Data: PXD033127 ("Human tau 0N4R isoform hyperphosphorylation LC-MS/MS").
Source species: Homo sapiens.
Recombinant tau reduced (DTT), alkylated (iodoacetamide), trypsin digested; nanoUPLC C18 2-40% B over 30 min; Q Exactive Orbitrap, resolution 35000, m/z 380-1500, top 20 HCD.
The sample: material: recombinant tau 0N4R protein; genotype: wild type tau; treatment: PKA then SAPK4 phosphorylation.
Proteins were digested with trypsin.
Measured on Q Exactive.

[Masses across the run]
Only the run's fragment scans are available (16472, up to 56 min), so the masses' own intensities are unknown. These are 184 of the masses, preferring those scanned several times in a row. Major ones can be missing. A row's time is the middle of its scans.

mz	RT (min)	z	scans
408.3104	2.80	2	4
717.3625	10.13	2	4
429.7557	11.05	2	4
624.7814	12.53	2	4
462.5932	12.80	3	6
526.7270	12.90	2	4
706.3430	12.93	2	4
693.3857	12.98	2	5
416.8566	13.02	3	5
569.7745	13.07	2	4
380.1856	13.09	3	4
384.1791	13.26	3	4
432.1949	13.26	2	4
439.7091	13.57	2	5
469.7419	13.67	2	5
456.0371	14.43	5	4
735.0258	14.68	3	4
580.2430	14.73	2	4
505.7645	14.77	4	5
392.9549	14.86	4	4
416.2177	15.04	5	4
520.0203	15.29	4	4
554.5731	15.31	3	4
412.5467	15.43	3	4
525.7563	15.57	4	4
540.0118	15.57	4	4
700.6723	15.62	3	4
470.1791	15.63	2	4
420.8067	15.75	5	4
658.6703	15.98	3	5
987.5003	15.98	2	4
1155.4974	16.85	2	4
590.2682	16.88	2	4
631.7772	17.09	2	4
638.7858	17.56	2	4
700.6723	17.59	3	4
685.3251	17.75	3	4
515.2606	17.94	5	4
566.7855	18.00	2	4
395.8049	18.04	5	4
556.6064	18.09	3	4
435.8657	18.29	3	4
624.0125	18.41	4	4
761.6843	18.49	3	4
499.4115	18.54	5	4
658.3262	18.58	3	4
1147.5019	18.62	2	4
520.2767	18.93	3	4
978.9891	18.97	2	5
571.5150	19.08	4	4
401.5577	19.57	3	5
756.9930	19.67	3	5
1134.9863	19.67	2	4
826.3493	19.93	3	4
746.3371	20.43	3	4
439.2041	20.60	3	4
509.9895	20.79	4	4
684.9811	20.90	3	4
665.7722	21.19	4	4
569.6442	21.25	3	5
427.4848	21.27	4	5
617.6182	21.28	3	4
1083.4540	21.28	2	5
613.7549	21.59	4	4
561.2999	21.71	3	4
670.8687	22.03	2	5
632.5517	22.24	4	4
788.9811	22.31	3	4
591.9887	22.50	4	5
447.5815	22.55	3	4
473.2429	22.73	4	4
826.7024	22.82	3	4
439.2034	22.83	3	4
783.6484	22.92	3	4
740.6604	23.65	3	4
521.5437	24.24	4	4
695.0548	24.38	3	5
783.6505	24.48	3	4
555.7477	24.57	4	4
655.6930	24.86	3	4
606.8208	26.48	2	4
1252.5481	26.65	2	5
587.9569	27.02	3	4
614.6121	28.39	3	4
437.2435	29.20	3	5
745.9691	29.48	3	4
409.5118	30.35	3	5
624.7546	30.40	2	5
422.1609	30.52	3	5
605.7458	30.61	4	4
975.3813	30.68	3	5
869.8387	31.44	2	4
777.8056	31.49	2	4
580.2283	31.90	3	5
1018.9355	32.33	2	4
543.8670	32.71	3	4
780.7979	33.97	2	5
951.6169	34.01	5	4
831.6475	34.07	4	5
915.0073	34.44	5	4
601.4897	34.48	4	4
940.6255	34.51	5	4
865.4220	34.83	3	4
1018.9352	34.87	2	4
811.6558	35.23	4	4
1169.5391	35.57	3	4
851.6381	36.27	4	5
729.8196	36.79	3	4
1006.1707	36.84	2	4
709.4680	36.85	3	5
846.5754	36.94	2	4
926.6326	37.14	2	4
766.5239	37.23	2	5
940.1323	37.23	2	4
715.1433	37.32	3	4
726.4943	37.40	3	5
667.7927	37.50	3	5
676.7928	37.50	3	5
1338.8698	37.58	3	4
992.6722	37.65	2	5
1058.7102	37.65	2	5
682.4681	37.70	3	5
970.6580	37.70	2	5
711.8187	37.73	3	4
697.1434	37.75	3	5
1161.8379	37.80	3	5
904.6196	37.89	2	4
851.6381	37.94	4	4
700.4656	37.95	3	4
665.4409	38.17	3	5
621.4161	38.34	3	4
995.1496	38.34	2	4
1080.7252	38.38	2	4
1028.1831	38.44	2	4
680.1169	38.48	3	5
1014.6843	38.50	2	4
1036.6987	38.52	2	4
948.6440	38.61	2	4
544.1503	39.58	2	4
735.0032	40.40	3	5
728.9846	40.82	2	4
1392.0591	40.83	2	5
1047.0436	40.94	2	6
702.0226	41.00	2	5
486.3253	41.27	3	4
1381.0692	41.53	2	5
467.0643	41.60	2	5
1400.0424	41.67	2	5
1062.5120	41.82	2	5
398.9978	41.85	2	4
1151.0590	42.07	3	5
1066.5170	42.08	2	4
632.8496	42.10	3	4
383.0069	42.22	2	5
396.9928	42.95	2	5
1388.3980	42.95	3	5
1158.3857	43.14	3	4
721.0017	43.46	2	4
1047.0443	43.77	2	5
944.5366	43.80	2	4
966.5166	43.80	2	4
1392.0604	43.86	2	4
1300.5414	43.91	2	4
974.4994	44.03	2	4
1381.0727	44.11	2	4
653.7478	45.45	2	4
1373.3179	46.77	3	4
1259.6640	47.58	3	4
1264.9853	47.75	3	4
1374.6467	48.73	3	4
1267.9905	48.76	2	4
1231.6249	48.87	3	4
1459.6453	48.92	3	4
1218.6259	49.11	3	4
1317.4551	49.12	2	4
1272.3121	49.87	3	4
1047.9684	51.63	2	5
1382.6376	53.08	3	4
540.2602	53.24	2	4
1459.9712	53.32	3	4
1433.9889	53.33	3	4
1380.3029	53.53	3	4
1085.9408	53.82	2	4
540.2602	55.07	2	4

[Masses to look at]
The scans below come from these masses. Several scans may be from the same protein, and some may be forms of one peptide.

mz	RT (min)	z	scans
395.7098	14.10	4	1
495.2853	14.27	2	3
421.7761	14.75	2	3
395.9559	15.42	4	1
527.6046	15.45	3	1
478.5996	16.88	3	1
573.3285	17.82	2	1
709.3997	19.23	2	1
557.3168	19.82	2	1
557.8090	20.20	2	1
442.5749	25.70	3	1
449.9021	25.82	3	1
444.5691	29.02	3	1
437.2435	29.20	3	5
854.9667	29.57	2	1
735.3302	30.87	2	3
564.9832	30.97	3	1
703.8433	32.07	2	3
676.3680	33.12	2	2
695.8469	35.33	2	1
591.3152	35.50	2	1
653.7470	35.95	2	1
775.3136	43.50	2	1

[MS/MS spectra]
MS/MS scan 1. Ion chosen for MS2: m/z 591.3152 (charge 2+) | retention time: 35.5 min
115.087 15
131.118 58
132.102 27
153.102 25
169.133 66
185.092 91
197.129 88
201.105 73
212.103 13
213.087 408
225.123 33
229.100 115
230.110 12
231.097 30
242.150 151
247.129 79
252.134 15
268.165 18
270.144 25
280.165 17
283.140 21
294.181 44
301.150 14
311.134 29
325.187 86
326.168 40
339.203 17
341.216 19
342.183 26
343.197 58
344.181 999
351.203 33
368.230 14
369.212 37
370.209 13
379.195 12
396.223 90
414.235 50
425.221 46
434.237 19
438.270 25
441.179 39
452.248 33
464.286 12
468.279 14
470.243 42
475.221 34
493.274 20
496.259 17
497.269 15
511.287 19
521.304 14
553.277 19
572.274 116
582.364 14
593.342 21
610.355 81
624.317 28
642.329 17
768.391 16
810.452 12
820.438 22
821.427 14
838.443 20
Matches: {"LQTAPVPMPDL": 0.99}
Annotation:
  132.102 y1
  169.133 internal PV-CO
  185.092 internal PD-CO
  197.129 internal PV
  201.105 internal PM-CO
  213.087 internal PD
  225.123 b2-NH3
  229.100 internal PM
  242.150 b2
  247.129 y2
  252.134 internal TAP-H2O
  268.165 internal APV
  270.144 internal TAP
  283.140 internal QTA-H2O
  294.181 internal PVP
  301.150 internal QTA
  325.187 b3-H2O
  326.168 b3-NH3
  343.197 b3
  344.181 y3
  369.212 internal TAPV
  396.223 b4-H2O
  414.235 b4
  425.221 internal PVPM
  441.179 internal PMPD
  475.221 y4
  493.274 b5-H2O
  511.287 b5
  572.274 y5
  582.364 a6
  610.355 b6
  768.391 y7
  810.452 a8
  820.438 b8-H2O
  821.427 b8-NH3
  838.443 b8

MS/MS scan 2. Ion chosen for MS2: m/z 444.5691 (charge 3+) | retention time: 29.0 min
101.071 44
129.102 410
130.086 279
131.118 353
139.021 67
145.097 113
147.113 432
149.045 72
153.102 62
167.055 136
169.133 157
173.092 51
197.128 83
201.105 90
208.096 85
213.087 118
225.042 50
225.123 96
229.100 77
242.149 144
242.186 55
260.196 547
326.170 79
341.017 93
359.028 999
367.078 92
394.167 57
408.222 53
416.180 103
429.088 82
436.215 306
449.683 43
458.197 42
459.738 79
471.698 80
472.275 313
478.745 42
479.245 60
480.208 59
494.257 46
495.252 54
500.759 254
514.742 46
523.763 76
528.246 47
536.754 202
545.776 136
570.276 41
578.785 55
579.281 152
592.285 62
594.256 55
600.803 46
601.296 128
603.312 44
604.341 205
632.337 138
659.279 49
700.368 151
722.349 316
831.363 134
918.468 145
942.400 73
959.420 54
Matches: no peptide assigned

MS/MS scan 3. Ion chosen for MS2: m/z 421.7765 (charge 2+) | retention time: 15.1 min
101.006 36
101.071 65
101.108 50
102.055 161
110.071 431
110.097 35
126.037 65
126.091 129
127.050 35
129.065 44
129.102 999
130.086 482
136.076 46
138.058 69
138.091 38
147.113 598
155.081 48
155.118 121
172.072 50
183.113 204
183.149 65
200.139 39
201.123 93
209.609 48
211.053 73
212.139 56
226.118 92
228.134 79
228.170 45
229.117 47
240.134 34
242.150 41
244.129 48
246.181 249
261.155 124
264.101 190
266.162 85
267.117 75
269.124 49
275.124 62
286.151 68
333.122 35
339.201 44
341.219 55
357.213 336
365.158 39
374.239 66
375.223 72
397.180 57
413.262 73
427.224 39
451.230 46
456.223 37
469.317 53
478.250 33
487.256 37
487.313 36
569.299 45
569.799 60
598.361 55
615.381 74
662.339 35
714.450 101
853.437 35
Matches: {"KVQIINK": 0.98}
Annotation:
  101.071 imm. Q
  101.108 a1
  129.102 y1-H2O
  130.086 y1-NH3
  147.113 y1
  228.170 b2
  244.129 y2-NH3
  261.155 y2
  339.201 b3-NH3
  341.219 internal VQI
  357.213 y3-NH3
  374.239 y3
  413.262 precursor-NH3(2+)
  469.317 b4
  598.361 y5-NH3
  615.381 y5
  714.450 y6

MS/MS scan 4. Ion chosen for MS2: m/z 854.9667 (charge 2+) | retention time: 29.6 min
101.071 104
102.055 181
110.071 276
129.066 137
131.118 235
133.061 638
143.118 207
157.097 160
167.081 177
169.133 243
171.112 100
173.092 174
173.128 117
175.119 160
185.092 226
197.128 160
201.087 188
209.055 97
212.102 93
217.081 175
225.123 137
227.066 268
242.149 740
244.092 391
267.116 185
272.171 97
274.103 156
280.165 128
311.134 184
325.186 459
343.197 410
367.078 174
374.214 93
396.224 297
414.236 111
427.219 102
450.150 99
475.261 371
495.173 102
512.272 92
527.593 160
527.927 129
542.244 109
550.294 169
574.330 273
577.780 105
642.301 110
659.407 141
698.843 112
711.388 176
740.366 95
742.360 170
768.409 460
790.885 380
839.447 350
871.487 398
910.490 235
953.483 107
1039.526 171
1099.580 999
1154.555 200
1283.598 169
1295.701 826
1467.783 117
Matches: {"LQTAPVPMPDLK(cm)NVK": 0.35}
Annotation:
  101.071 imm. Q
  225.123 b2-NH3
  242.149 b2
  325.186 b3-H2O
  343.197 b3
  396.224 b4-H2O
  414.236 b4
  512.272 internal PDLK(cm)
  550.294 y9(2+)
  659.407 y5
  740.366 internal PMPDLK(cm)
  871.487 y7
  1099.580 y9
  1295.701 y11
  1467.783 y13

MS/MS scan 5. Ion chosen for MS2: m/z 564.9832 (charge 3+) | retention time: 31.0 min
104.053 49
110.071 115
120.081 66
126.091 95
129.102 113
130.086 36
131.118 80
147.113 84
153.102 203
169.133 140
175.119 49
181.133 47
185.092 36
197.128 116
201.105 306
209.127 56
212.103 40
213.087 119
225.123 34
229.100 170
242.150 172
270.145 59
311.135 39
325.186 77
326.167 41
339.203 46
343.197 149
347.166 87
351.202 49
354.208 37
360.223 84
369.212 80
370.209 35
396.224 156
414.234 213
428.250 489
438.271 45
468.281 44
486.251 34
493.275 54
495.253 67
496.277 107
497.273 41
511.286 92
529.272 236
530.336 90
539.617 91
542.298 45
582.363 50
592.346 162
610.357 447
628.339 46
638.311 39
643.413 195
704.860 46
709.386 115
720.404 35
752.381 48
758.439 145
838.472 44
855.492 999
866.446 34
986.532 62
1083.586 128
Against scan 1, this peptide measures about 511.31 Da heavier. The peaks in common include that scan's b2, b3, b4, b5 and b6. Moved by the same mass: that scan's y1 to 643.413 (y5 here), y2 to 758.439 (y6 here), y3 to 855.492 (y7 here), y4 to 986.532 (y8 here), y5 to 1083.586 (y9 here).
Matches: {"LQTAPVPMPDLK(ac)NVK": 0.90}
Annotation:
  104.053 imm. M
  126.091 imm. K(ac)-NH3
  129.102 y1-H2O
  130.086 y1-NH3
  147.113 y1
  169.133 internal PV-CO
  185.092 internal PD-CO
  197.128 internal PV
  201.105 internal PM-CO
  213.087 internal PD
  225.123 b2-NH3
  229.100 internal PM
  242.150 b2
  270.145 internal TAP
  325.186 b3-H2O
  326.167 b3-NH3
  343.197 b3
  360.223 y3
  369.212 internal TAPV
  396.224 b4-H2O
  414.234 b4
  428.250 y7(2+)
  493.275 b5-H2O
  496.277 internal PDLK(ac)
  511.286 b5
  542.298 y9(2+)
  582.363 a6
  592.346 b6-H2O
  610.357 b6
  643.413 y5
  709.386 internal PDLK(ac)NV
  758.439 y6
  838.472 y7-NH3
  855.492 y7
  986.532 y8
  1083.586 y9

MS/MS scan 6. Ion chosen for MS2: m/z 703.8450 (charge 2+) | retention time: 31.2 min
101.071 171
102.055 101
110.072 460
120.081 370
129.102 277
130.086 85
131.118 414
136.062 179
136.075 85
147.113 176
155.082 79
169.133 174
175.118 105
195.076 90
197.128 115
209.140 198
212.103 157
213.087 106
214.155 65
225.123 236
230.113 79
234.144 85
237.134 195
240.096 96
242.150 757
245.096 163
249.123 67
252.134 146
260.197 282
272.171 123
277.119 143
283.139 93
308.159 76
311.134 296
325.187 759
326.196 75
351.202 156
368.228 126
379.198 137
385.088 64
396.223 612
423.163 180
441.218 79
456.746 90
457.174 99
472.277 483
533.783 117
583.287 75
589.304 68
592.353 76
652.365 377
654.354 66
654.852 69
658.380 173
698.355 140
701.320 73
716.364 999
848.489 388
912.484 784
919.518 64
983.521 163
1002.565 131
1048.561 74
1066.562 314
Matches: {"LQT(ph)APVPM(ox)PDLK with an M+1 precursor": 0.95}
Annotation:
  101.071 imm. Q
  129.102 y1-H2O
  130.086 y1-NH3
  147.113 y1
  169.133 internal PV-CO
  197.128 internal PV
  213.087 internal PD
  214.155 a2
  225.123 b2-NH3
  242.150 b2
  245.096 internal PM(ox)
  260.197 y2
  325.187 b3-H3PO4
  396.223 b4-H3PO4
  423.163 b3
  441.218 internal PVPM(ox)
  456.746 y8(2+)
  457.174 internal PM(ox)PD
  472.277 y4
  533.783 y10-H3PO4(2+)
  652.365 y6-CH4SO
  654.354 precursor-H3PO4(2+)
  654.852 precursor-H3PO4(2+) 13C
  698.355 y6-H2O
  716.364 y6
  848.489 y8-CH4SO
  912.484 y8
  919.518 y9-CH4SO
  983.521 y9
  1066.562 y10-H3PO4

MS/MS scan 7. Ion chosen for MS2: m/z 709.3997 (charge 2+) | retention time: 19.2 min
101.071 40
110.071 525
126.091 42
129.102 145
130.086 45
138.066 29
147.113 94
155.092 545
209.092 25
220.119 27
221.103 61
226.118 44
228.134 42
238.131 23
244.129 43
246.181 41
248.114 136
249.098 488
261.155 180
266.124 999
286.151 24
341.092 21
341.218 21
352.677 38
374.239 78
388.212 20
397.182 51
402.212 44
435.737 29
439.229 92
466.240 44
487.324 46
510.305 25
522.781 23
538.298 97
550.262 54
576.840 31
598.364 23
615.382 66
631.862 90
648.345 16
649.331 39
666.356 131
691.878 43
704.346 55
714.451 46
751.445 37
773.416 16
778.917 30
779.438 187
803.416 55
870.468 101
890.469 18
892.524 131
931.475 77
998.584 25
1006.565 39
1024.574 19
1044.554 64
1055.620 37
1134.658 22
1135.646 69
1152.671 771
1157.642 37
Compared with scan 3, the neutral mass is about 575.25 Da heavier. Recurring here: scan 3's y1, y2, y3, y5 and y6. Shifted by that mass: that scan's b2 to 803.416 (b8 here), b4 to 1044.554 (b10 here).
Matches: {"HQPGGGK(ac)VQIINK": 0.85}
Annotation:
  101.071 imm. Q
  110.071 imm. H
  126.091 imm. K(ac)-NH3
  129.102 y1-H2O
  130.086 y1-NH3
  147.113 y1
  226.118 internal QP
  228.134 internal GK(ac)
  238.131 a2
  244.129 y2-NH3
  248.114 b2-H2O
  249.098 b2-NH3
  261.155 y2
  266.124 b2
  341.218 internal VQI
  352.677 b7(2+)
  374.239 y3
  402.212 b8(2+)
  439.229 internal PGGGK(ac)
  466.240 b9(2+)
  487.324 y4
  522.781 b10(2+)
  538.298 internal PGGGK(ac)V
  576.840 y11(2+)
  615.382 y5
  704.346 b7
  714.451 y6
  803.416 b8
  931.475 b9
  1044.554 b10
  1055.620 y10
  1135.646 y11-NH3
  1152.671 y11
  1157.642 b11

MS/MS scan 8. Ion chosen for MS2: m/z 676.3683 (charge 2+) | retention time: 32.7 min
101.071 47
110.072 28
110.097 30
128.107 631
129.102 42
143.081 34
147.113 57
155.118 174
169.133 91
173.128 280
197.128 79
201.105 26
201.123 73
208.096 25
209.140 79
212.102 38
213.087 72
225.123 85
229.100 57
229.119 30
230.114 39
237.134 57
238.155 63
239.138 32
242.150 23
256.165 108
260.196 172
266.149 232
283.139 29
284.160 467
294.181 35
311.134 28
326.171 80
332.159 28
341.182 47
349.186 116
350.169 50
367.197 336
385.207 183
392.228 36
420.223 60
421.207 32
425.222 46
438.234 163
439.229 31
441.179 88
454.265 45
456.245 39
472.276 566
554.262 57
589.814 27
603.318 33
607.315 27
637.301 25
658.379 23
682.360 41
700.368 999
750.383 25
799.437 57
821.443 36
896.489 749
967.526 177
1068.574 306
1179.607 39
Matches: {"(ac)-LQTAPVPMPDLK": 0.90}
Annotation:
  101.071 imm. Q
  128.107 a1
  129.102 y1-H2O
  147.113 y1
  169.133 internal PV-CO
  197.128 internal PV
  201.105 internal PM-CO
  201.123 internal DL-CO
  212.102 internal QT-H2O
  213.087 internal PD
  229.100 internal PM
  229.119 internal DL
  230.114 internal QT
  256.165 a2
  260.196 y2
  266.149 b2-H2O
  284.160 b2
  294.181 internal PVP
  326.171 internal PDL
  367.197 b3-H2O
  385.207 b3
  425.222 internal PVPM
  438.234 b4-H2O
  441.179 internal PMPD
  454.265 y4-H2O
  456.245 b4
  472.276 y4
  554.262 internal PMPDL
  589.814 y11-H2O(2+)
  603.318 y5
  637.301 internal PVPMPD
  682.360 y6-H2O
  700.368 y6
  799.437 y7
  896.489 y8
  967.526 y9
  1068.574 y10
  1179.607 y11-NH3

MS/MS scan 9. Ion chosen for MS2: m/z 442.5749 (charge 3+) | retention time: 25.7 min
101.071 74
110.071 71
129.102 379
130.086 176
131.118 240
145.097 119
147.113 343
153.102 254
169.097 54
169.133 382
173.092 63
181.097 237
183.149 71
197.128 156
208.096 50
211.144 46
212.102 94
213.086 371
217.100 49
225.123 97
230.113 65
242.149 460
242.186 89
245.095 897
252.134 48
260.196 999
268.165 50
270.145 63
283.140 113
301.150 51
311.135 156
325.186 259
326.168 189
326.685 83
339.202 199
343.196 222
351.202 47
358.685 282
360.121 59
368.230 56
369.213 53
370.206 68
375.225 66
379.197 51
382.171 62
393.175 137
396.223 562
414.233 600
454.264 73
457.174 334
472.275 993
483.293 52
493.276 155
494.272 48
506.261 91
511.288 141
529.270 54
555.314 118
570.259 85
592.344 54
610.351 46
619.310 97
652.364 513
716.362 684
Relative to scan 8, the neutral mass is about 26.02 Da lighter. Shared peaks include scan 8's y1, y2 and y4.
Matches: {"LQTAPVPM(ox)PDLK": 0.99}
Annotation:
  101.071 imm. Q
  129.102 y1-H2O
  130.086 y1-NH3
  145.097 internal TA-CO
  147.113 y1
  169.097 internal AP
  169.133 internal PV-CO
  173.092 internal TA
  197.128 internal PV
  212.102 internal QT-H2O
  213.086 internal PD
  217.100 internal PM(ox)-CO
  225.123 b2-NH3
  230.113 internal QT
  242.149 b2
  242.186 y2-H2O
  245.095 internal PM(ox)
  252.134 internal TAP-H2O
  260.196 y2
  268.165 internal APV
  270.145 internal TAP
  301.150 y5-H2O(2+)
  325.186 b3-H2O
  326.168 b3-NH3
  326.685 y6-CH4SO(2+)
  343.196 b3
  358.685 y6(2+)
  360.121 internal M(ox)PD
  369.213 internal TAPV
  375.225 y3
  396.223 b4-H2O
  414.233 b4
  454.264 y4-H2O
  457.174 internal PM(ox)PD
  472.275 y4
  483.293 a5
  493.276 b5-H2O
  511.288 b5
  555.314 y5-CH4SO
  570.259 internal PM(ox)PDL
  592.344 b6-H2O
  610.351 b6
  619.310 y5
  652.364 y6-CH4SO
  716.362 y6

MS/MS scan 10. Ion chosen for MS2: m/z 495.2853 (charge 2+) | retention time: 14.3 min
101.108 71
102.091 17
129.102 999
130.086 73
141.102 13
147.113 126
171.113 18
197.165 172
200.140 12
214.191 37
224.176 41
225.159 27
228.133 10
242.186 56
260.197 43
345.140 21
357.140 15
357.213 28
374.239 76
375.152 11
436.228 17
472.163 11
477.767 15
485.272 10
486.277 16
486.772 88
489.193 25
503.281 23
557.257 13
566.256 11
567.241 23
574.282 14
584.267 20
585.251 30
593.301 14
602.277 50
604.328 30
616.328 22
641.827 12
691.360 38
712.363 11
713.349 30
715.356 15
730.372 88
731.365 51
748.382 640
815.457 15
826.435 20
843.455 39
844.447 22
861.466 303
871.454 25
Matches: {"KIGSTENLK": 0.99}
Annotation:
  101.108 a1
  129.102 y1-H2O
  130.086 y1-NH3
  147.113 y1
  171.113 internal IG
  200.140 internal NL-CO
  214.191 a2
  224.176 b2-H2O
  225.159 b2-NH3
  228.133 internal NL
  242.186 b2
  260.197 y2
  345.140 internal TEN
  357.213 y3-NH3
  374.239 y3
  375.152 internal GSTE
  485.272 y4-H2O
  486.277 precursor-H2O(2+)
  486.772 precursor-NH3(2+)
  503.281 y4
  604.328 y5
  616.328 b6
  691.360 y6
  712.363 b7-H2O
  713.349 b7-NH3
  730.372 b7
  748.382 y7
  815.457 a8
  826.435 b8-NH3
  843.455 b8
  844.447 y8-NH3
  861.466 y8

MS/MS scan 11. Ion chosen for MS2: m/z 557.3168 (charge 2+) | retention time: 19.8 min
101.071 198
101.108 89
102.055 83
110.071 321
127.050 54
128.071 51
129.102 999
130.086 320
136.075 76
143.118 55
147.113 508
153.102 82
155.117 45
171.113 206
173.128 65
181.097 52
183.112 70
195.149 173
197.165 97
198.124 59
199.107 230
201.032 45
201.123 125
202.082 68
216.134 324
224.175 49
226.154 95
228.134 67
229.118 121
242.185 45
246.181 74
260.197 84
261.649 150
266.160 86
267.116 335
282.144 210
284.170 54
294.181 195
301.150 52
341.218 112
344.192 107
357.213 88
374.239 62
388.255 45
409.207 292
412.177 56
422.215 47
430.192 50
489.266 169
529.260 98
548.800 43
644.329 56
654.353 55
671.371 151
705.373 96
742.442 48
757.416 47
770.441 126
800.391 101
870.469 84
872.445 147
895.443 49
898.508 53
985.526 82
Matches: {"KLDLSNVQS(-h2o)K": 0.90}
Annotation:
  101.071 imm. Q
  101.108 a1
  129.102 y1-H2O
  130.086 y1-NH3
  147.113 y1
  198.124 y2-H2O
  199.107 y2-NH3
  216.134 y2
  224.175 b2-H2O
  242.185 b2
  301.150 internal SNV
  344.192 y3
  357.213 b3
  430.192 internal DLSN
  548.800 precursor-NH3(2+)
  644.329 y6
  654.353 b6-NH3
  671.371 b6
  742.442 a7
  757.416 y7
  770.441 b7
  872.445 y8
  898.508 b8
  985.526 y9

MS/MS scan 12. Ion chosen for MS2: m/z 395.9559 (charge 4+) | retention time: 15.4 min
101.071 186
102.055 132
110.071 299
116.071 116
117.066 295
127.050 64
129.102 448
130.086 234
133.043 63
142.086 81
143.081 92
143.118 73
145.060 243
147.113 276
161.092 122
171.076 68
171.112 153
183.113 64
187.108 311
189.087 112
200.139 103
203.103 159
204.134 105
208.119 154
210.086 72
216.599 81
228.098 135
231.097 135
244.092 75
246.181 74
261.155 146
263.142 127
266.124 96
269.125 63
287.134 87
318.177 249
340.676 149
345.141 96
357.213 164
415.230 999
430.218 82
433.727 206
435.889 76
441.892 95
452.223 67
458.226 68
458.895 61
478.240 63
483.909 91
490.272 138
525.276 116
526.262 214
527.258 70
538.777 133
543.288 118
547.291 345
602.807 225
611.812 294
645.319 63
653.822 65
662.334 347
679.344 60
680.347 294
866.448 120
Matches: {"IGSTENLK(cm)HQPGGGK": 0.75}
Annotation:
  101.071 imm. Q
  102.055 imm. E
  110.071 imm. H
  117.066 internal GS-CO
  127.050 internal GS-H2O
  129.102 y1-H2O
  130.086 y1-NH3
  143.118 a2
  145.060 internal GS
  147.113 y1
  161.092 internal ST-CO
  171.076 internal ST-H2O
  171.112 b2
  187.108 y2-NH3
  189.087 internal ST
  203.103 internal TE-CO
  204.134 y2
  208.119 y5(2+)
  231.097 internal TE
  244.092 internal EN
  261.155 y3
  266.124 internal HQ
  269.125 internal PGGG
  318.177 y4
  340.676 y7(2+)
  345.141 internal TEN
  415.230 y5
  433.727 y8(2+)
  441.892 y12(3+)
  452.223 internal K(cm)HQ
  458.226 internal TENL
  490.272 y9(2+)
  526.262 y6-NH3
  538.777 y10-NH3(2+)
  543.288 y6
  547.291 y10(2+)
  602.807 y11-H2O(2+)
  611.812 y11(2+)
  653.822 y12-NH3(2+)
  662.334 y12(2+)
  680.347 y7
  866.448 y8

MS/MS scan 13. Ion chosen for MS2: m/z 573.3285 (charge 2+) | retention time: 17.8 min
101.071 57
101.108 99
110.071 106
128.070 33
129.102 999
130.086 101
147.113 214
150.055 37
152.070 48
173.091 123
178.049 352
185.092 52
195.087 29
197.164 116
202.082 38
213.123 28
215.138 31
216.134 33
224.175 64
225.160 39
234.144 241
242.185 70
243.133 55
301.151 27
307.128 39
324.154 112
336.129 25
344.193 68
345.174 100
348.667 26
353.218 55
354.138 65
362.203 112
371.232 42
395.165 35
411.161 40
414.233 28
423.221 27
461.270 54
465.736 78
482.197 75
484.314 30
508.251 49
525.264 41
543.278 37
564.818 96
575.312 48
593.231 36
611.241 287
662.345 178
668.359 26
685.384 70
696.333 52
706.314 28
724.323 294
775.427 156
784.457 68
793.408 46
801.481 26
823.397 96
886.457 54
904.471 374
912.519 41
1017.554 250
Matches: no confident match

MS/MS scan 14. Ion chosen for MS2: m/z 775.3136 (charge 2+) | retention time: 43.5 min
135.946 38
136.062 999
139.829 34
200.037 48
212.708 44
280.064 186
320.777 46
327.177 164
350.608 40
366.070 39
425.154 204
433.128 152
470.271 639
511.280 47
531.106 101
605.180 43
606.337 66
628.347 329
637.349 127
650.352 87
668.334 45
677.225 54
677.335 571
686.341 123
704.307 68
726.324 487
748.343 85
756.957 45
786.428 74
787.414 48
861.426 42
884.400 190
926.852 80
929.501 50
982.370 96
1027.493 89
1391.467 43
Matches: {"SRT(ph)PS(ph)LPT(ph)PPTR": 0.65, "S(ph)RTPS(ph)LPT(ph)PPTR": 0.20}
Positional isomers that this scan does not fully resolve.
Annotation, taking the likeliest candidate:
  327.177 b3-H3PO4
  425.154 b3
  470.271 y4
  650.352 y6-H3PO4
  704.307 b6-H3PO4
  726.324 precursor-H3PO4(2+)
  748.343 y6
  861.426 y7
  982.370 b8-H3PO4
  1027.493 y9-H3PO4

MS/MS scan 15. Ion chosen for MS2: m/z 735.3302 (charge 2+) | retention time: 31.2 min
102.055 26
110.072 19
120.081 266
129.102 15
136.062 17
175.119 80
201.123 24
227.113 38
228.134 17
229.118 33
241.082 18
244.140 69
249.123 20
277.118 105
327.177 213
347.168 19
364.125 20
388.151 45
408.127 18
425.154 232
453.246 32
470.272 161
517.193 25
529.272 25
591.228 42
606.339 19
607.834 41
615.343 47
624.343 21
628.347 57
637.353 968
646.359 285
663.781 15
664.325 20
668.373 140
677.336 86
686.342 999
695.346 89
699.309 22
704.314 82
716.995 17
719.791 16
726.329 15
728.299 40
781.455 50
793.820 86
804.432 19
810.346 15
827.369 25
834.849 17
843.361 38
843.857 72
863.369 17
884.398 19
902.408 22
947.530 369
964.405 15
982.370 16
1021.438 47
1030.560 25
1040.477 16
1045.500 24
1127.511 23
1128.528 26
Matches: {"SRT(ph)PS(ph)LPTPPTR": 0.98}
Annotation:
  175.119 y1
  227.113 b2-NH3
  244.140 b2
  327.177 b3-H3PO4
  408.127 b3-NH3
  425.154 b3
  453.246 y4-NH3
  470.272 y4
  591.228 b5-H3PO4
  668.373 y6
  686.342 precursor-H3PO4(2+)
  704.314 b6-H3PO4
  726.329 precursor-H2O(2+)
  781.455 y7
  902.408 b8-H3PO4
  947.530 y9-H3PO4
  982.370 b8-H2O
  1045.500 y9

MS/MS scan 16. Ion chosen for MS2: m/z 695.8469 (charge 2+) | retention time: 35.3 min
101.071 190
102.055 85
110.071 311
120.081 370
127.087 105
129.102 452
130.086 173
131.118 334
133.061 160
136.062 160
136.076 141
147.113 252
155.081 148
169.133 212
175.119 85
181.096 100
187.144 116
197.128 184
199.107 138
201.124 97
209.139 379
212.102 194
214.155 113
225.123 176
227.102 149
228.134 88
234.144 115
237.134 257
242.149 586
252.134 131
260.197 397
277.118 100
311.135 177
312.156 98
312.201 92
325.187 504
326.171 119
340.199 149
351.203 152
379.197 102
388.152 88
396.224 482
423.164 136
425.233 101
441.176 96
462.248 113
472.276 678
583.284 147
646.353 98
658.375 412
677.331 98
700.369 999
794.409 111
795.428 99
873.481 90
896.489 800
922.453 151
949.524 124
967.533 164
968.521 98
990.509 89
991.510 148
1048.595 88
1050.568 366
Matches: {"LQT(ph)APVPMPDLK with an M+1 precursor": 0.99}
Annotation:
  101.071 imm. Q
  129.102 y1-H2O
  130.086 y1-NH3
  147.113 y1
  169.133 internal PV-CO
  197.128 internal PV
  214.155 a2
  225.123 b2-NH3
  242.149 b2
  260.197 y2
  325.187 b3-H3PO4
  326.171 internal PDL
  396.224 b4-H3PO4
  423.164 b3
  441.176 internal PMPD
  472.276 y4
  646.353 precursor-H3PO4(2+)
  700.369 y6
  896.489 y8
  949.524 y9-H2O
  967.533 y9
  1050.568 y10-H3PO4

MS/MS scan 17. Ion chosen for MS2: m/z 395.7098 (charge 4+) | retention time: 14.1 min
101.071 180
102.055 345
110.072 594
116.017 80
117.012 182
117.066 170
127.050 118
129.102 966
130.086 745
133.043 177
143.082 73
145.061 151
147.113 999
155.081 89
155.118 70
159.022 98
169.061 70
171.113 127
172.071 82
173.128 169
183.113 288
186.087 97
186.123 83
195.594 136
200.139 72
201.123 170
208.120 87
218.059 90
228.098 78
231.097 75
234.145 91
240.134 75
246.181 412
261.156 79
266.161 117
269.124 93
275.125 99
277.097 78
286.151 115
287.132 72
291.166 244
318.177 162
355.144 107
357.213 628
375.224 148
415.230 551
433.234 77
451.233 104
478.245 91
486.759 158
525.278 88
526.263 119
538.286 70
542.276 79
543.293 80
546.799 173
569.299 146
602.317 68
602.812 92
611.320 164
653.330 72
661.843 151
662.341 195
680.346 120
Matches: {"IGSTENLK(cam)HQPGGGK": 0.70}
Annotation:
  101.071 imm. Q
  102.055 imm. E
  110.072 imm. H
  129.102 y1-H2O
  130.086 y1-NH3
  147.113 y1
  171.113 b2
  172.071 internal GGG
  186.123 y2-H2O
  208.120 y5(2+)
  240.134 b3-H2O
  261.156 y3
  269.124 internal PGGG
  318.177 y4
  415.230 y5
  433.234 y8(2+)
  526.263 y6-NH3
  538.286 y10-NH3(2+)
  543.293 y6
  546.799 y10(2+)
  602.317 y11-H2O(2+)
  602.812 y11-NH3(2+)
  611.320 y11(2+)
  653.330 y12-NH3(2+)
  661.843 y12(2+)
  662.341 y12(2+) 13C
  680.346 y7

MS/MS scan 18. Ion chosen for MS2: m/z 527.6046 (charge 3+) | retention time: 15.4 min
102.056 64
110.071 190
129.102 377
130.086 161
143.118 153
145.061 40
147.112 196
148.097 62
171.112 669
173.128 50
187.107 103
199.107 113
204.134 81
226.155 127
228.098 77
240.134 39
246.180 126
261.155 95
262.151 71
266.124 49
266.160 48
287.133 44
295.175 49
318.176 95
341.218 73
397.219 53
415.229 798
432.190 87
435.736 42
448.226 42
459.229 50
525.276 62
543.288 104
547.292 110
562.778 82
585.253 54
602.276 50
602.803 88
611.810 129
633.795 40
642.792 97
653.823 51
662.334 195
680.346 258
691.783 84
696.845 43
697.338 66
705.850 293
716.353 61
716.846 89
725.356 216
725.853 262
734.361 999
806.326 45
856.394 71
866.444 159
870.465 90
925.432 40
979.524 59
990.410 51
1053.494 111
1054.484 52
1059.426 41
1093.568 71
Matches: {"IGSTENLK(cm)HQPGGGK": 0.75}
Annotation:
  102.056 imm. E
  110.071 imm. H
  129.102 y1-H2O
  130.086 y1-NH3
  143.118 a2
  145.061 internal GS
  147.112 y1
  171.112 b2
  187.107 y2-NH3
  204.134 y2
  240.134 b3-H2O
  261.155 y3
  266.124 internal HQ
  318.176 y4
  415.229 y5
  543.288 y6
  547.292 y10(2+)
  585.253 b6-NH3
  602.276 b6
  602.803 y11-H2O(2+)
  611.810 y11(2+)
  653.823 y12-NH3(2+)
  662.334 y12(2+)
  680.346 y7
  696.845 y13-H2O(2+)
  705.850 y13(2+)
  725.356 y14-H2O(2+)
  725.853 y14-NH3(2+)
  734.361 y14(2+)
  866.444 y8
  979.524 y9
  1093.568 y10

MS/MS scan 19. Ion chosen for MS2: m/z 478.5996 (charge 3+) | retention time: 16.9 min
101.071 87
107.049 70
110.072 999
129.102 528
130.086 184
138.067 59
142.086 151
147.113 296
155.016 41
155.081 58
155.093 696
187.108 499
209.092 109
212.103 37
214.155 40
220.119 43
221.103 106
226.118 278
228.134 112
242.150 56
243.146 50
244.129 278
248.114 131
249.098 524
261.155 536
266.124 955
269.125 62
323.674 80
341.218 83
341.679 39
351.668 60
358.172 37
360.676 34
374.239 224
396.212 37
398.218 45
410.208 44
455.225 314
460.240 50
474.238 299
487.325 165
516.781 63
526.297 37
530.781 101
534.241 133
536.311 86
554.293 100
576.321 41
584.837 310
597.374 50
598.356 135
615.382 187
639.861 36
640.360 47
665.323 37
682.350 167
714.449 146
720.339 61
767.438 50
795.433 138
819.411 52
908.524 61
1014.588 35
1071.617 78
Compared with scan 7, the neutral mass is about 15.99 Da heavier. The peaks in common include scan 7's b2, y1, y2, y3, y4, y5 and y6. Moved by the same mass, divided by the ion's charge: scan 7's b7 to 720.339, b7(2+) to 360.676, b8 to 819.411, b8(2+) to 410.208, b9(2+) to 474.238.
Matches: {"HQPGGGK(cm)VQIINK": 0.75}
Annotation:
  101.071 imm. Q
  110.072 imm. H
  129.102 y1-H2O
  130.086 y1-NH3
  147.113 y1
  155.081 internal PG
  212.103 internal PGG
  214.155 internal QI-CO
  226.118 internal QP
  228.134 internal VQ
  242.150 internal QI
  243.146 y2-H2O
  244.129 y2-NH3
  248.114 b2-H2O
  249.098 b2-NH3
  261.155 y2
  266.124 b2
  269.125 internal PGGG
  341.218 internal VQI
  351.668 b7-H2O(2+)
  358.172 internal GGGK(cm)
  360.676 b7(2+)
  374.239 y3
  410.208 b8(2+)
  455.225 internal PGGGK(cm)
  474.238 b9(2+)
  487.325 y4
  530.781 b10(2+)
  534.241 b6
  536.311 y10(2+)
  554.293 internal PGGGK(cm)V
  576.321 y11-NH3(2+)
  584.837 y11(2+)
  598.356 y5-NH3
  615.382 y5
  714.449 y6
  720.339 b7
  819.411 b8
  1014.588 y9
  1071.617 y10

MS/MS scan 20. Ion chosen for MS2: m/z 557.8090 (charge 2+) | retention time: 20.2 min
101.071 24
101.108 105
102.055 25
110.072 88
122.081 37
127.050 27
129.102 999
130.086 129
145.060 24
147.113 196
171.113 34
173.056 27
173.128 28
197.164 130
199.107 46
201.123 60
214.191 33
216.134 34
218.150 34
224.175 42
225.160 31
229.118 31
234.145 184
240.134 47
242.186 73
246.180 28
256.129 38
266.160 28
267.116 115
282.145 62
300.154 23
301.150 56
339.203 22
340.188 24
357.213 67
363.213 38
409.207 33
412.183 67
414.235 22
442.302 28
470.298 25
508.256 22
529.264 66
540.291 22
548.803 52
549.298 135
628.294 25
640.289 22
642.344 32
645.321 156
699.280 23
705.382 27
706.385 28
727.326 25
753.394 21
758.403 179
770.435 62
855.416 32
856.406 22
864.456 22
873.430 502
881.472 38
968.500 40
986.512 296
Relative to scan 11, the neutral mass is about 0.98 Da heavier. Recurring here: that scan's b2, b3, b7 and y1. Moved by the same mass: that scan's y6 to 645.321, y7 to 758.403, y8 to 873.430, y9 to 986.512.
Matches: {"KLDLSNVQ(-nh3)SK": 0.70}
Annotation:
  101.108 a1
  129.102 y1-H2O
  130.086 y1-NH3
  147.113 y1
  173.128 internal LS-CO
  201.123 internal LS
  214.191 a2
  216.134 y2-H2O
  224.175 b2-H2O
  225.160 b2-NH3
  229.118 internal LD
  234.145 y2
  242.186 b2
  301.150 internal SNV
  339.203 b3-H2O
  340.188 b3-NH3
  357.213 b3
  412.183 internal SNVQ(-nh3)
  414.235 internal LSNV
  442.302 a4
  470.298 b4
  548.803 precursor-H2O(2+)
  549.298 precursor-NH3(2+)
  628.294 y6-NH3
  645.321 y6
  758.403 y7
  770.435 b7
  855.416 y8-H2O
  856.406 y8-NH3
  873.430 y8
  881.472 b8
  968.500 b9
  986.512 y9

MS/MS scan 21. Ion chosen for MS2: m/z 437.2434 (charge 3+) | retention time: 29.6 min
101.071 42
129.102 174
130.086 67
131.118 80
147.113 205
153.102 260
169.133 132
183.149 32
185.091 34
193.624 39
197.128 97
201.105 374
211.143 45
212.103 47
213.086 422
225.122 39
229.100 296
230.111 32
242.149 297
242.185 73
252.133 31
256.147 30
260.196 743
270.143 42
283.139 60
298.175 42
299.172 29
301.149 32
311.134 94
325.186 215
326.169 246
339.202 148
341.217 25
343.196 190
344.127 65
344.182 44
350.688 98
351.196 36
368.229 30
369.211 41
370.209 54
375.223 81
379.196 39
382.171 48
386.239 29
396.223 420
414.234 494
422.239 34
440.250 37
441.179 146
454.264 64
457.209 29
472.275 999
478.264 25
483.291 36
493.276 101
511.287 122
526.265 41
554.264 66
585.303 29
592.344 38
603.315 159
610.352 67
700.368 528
Relative to scan 9, this peptide measures about 15.99 Da lighter. The peaks in common include that scan's b3, b4, b5, b6, y1, y2, y3 and y4. Shifted by that mass, divided by the ion's charge: that scan's y5 to 603.315, y6 to 700.368, y6(2+) to 350.688.
Matches: {"LQTAPVPMPDLK": 0.99}
Annotation:
  101.071 imm. Q
  129.102 y1-H2O
  130.086 y1-NH3
  147.113 y1
  169.133 internal PV-CO
  185.091 internal PD-CO
  197.128 internal PV
  201.105 internal PM-CO
  212.103 internal QT-H2O
  213.086 internal PD
  225.122 b2-NH3
  229.100 internal PM
  230.111 internal QT
  242.149 b2
  242.185 y2-H2O
  252.133 internal TAP-H2O
  260.196 y2
  270.143 internal TAP
  283.139 internal QTA-H2O
  301.149 internal QTA
  325.186 b3-H2O
  326.169 b3-NH3
  343.196 b3
  344.127 internal MPD
  350.688 y6(2+)
  369.211 internal TAPV
  375.223 y3
  386.239 a4
  396.223 b4-H2O
  414.234 b4
  441.179 internal PMPD
  454.264 y4-H2O
  457.209 internal MPDL
  472.275 y4
  483.291 a5
  493.276 b5-H2O
  511.287 b5
  554.264 internal PMPDL
  585.303 y5-H2O
  592.344 b6-H2O
  603.315 y5
  610.352 b6
  700.368 y6

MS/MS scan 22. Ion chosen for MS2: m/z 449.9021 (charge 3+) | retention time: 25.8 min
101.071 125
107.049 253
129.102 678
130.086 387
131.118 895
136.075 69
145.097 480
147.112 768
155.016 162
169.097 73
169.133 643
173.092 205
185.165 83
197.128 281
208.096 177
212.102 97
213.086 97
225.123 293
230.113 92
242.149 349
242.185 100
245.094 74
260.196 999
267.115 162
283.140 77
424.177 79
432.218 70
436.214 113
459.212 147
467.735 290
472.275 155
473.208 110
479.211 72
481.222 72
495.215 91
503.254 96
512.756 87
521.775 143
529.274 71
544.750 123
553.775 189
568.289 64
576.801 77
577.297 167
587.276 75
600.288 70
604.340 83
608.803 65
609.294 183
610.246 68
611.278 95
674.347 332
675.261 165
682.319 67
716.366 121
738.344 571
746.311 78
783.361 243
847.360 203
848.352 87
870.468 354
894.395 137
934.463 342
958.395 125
Against scan 9, the neutral mass is about 21.98 Da heavier. Shared peaks include that scan's b2, y1 and y2. Moved by the same mass: that scan's y6 to 738.344.
Matches: {"LQTAPVPM(ox)PDLK + a sodium ion in place of a proton (+21.982 Da) (site open)": 0.85}
Annotation:
  101.071 imm. Q
  129.102 y1-H2O
  130.086 y1-NH3
  147.112 y1
  225.123 b2-NH3
  242.149 b2
  242.185 y2-H2O
  260.196 y2
  467.735 y8(2+)
  503.254 y9(2+)
  521.775 y10-CH4SO(2+)
  553.775 y10(2+)
  577.297 y5-CH4SO
  608.803 y11-H2O(2+)
  609.294 y11-NH3(2+)
  674.347 precursor(2+)
  738.344 y6
  870.468 y8-CH4SO
  934.463 y8

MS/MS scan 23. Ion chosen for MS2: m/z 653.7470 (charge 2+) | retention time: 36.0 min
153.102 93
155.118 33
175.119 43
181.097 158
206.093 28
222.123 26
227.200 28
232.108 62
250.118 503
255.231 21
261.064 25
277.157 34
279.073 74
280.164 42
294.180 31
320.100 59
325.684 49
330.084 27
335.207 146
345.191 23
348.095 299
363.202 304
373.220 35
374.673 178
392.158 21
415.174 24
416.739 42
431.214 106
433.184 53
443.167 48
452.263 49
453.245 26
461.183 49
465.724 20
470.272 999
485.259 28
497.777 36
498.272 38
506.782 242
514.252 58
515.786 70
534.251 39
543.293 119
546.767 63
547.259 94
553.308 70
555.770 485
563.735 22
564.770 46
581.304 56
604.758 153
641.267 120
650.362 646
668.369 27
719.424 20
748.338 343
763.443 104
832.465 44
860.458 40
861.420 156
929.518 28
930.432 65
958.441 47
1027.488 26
Matches: {"T(ph)PS(ph)LPT(ph)PPTR": 0.99}
Annotation:
  175.119 y1
  181.097 b2-H3PO4
  261.064 b2-H2O
  277.157 y5-H3PO4(2+)
  279.073 b2
  325.684 y6-H3PO4(2+)
  348.095 b3-H3PO4
  373.220 y3
  374.673 y6(2+)
  392.158 internal LPT(ph)
  431.214 y7(2+)
  452.263 y4-H2O
  453.245 y4-NH3
  461.183 b4-H3PO4
  465.724 y8-H3PO4(2+)
  470.272 y4
  514.252 y9-H3PO4(2+)
  553.308 y5-H3PO4
  604.758 precursor-H3PO4(2+)
  650.362 y6-H3PO4
  748.338 y6
  763.443 y7-H3PO4
  861.420 y7
  1027.488 y9-H3PO4

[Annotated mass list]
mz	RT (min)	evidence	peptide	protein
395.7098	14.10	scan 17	IGSTENLK(cam)HQPGGGK (uncertain)	MAPT, if the peptide is right
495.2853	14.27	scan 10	KIGSTENLK	MAPT
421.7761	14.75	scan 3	KVQIINK	MAPT
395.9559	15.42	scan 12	IGSTENLK(cm)HQPGGGK (uncertain)	MAPT, if the peptide is right
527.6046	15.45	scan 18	IGSTENLK(cm)HQPGGGK (uncertain)	MAPT, if the peptide is right
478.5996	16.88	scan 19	HQPGGGK(cm)VQIINK (uncertain)	MAPT, if the peptide is right
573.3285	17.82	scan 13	unassigned	-
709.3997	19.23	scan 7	HQPGGGK(ac)VQIINK	MAPT
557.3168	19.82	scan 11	KLDLSNVQS(-h2o)K	MAPT
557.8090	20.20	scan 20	KLDLSNVQ(-nh3)SK (uncertain)	MAPT, if the peptide is right
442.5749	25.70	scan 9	LQTAPVPM(ox)PDLK	MAPT
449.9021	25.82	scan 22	LQTAPVPM(ox)PDLK with a sodium ion in place of a proton (+21.982 Da); the site is not settled	MAPT
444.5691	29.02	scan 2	unassigned	-
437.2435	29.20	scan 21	LQTAPVPMPDLK	MAPT
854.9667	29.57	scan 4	LQTAPVPMPDLK(cm)NVK (only a guess)	MAPT, if the peptide is right
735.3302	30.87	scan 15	SRT(ph)PS(ph)LPTPPTR	MAPT
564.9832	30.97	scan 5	LQTAPVPMPDLK(ac)NVK	MAPT
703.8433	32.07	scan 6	LQT(ph)APVPM(ox)PDLK with an M+1 precursor	MAPT
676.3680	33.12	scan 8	(ac)-LQTAPVPMPDLK	MAPT
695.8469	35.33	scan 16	LQT(ph)APVPMPDLK with an M+1 precursor	MAPT
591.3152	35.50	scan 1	LQTAPVPMPDL	MAPT
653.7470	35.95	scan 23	T(ph)PS(ph)LPT(ph)PPTR	MAPT
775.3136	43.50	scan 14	SRT(ph)PS(ph)LPT(ph)PPTR (site uncertain)	MAPT

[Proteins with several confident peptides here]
- Scans 1, 3, 5, 6, 7, 8, 9, 10, 11, 14, 15, 16, 21, 22 and 23: 9 peptides of Microtubule-associated protein tau (MAPT, P10636). These scans cover residues 527-538, 560-574 and 576-607 of its 758 residues. Scans 4, 12, 17, 18, 19 and 20 may belong here too.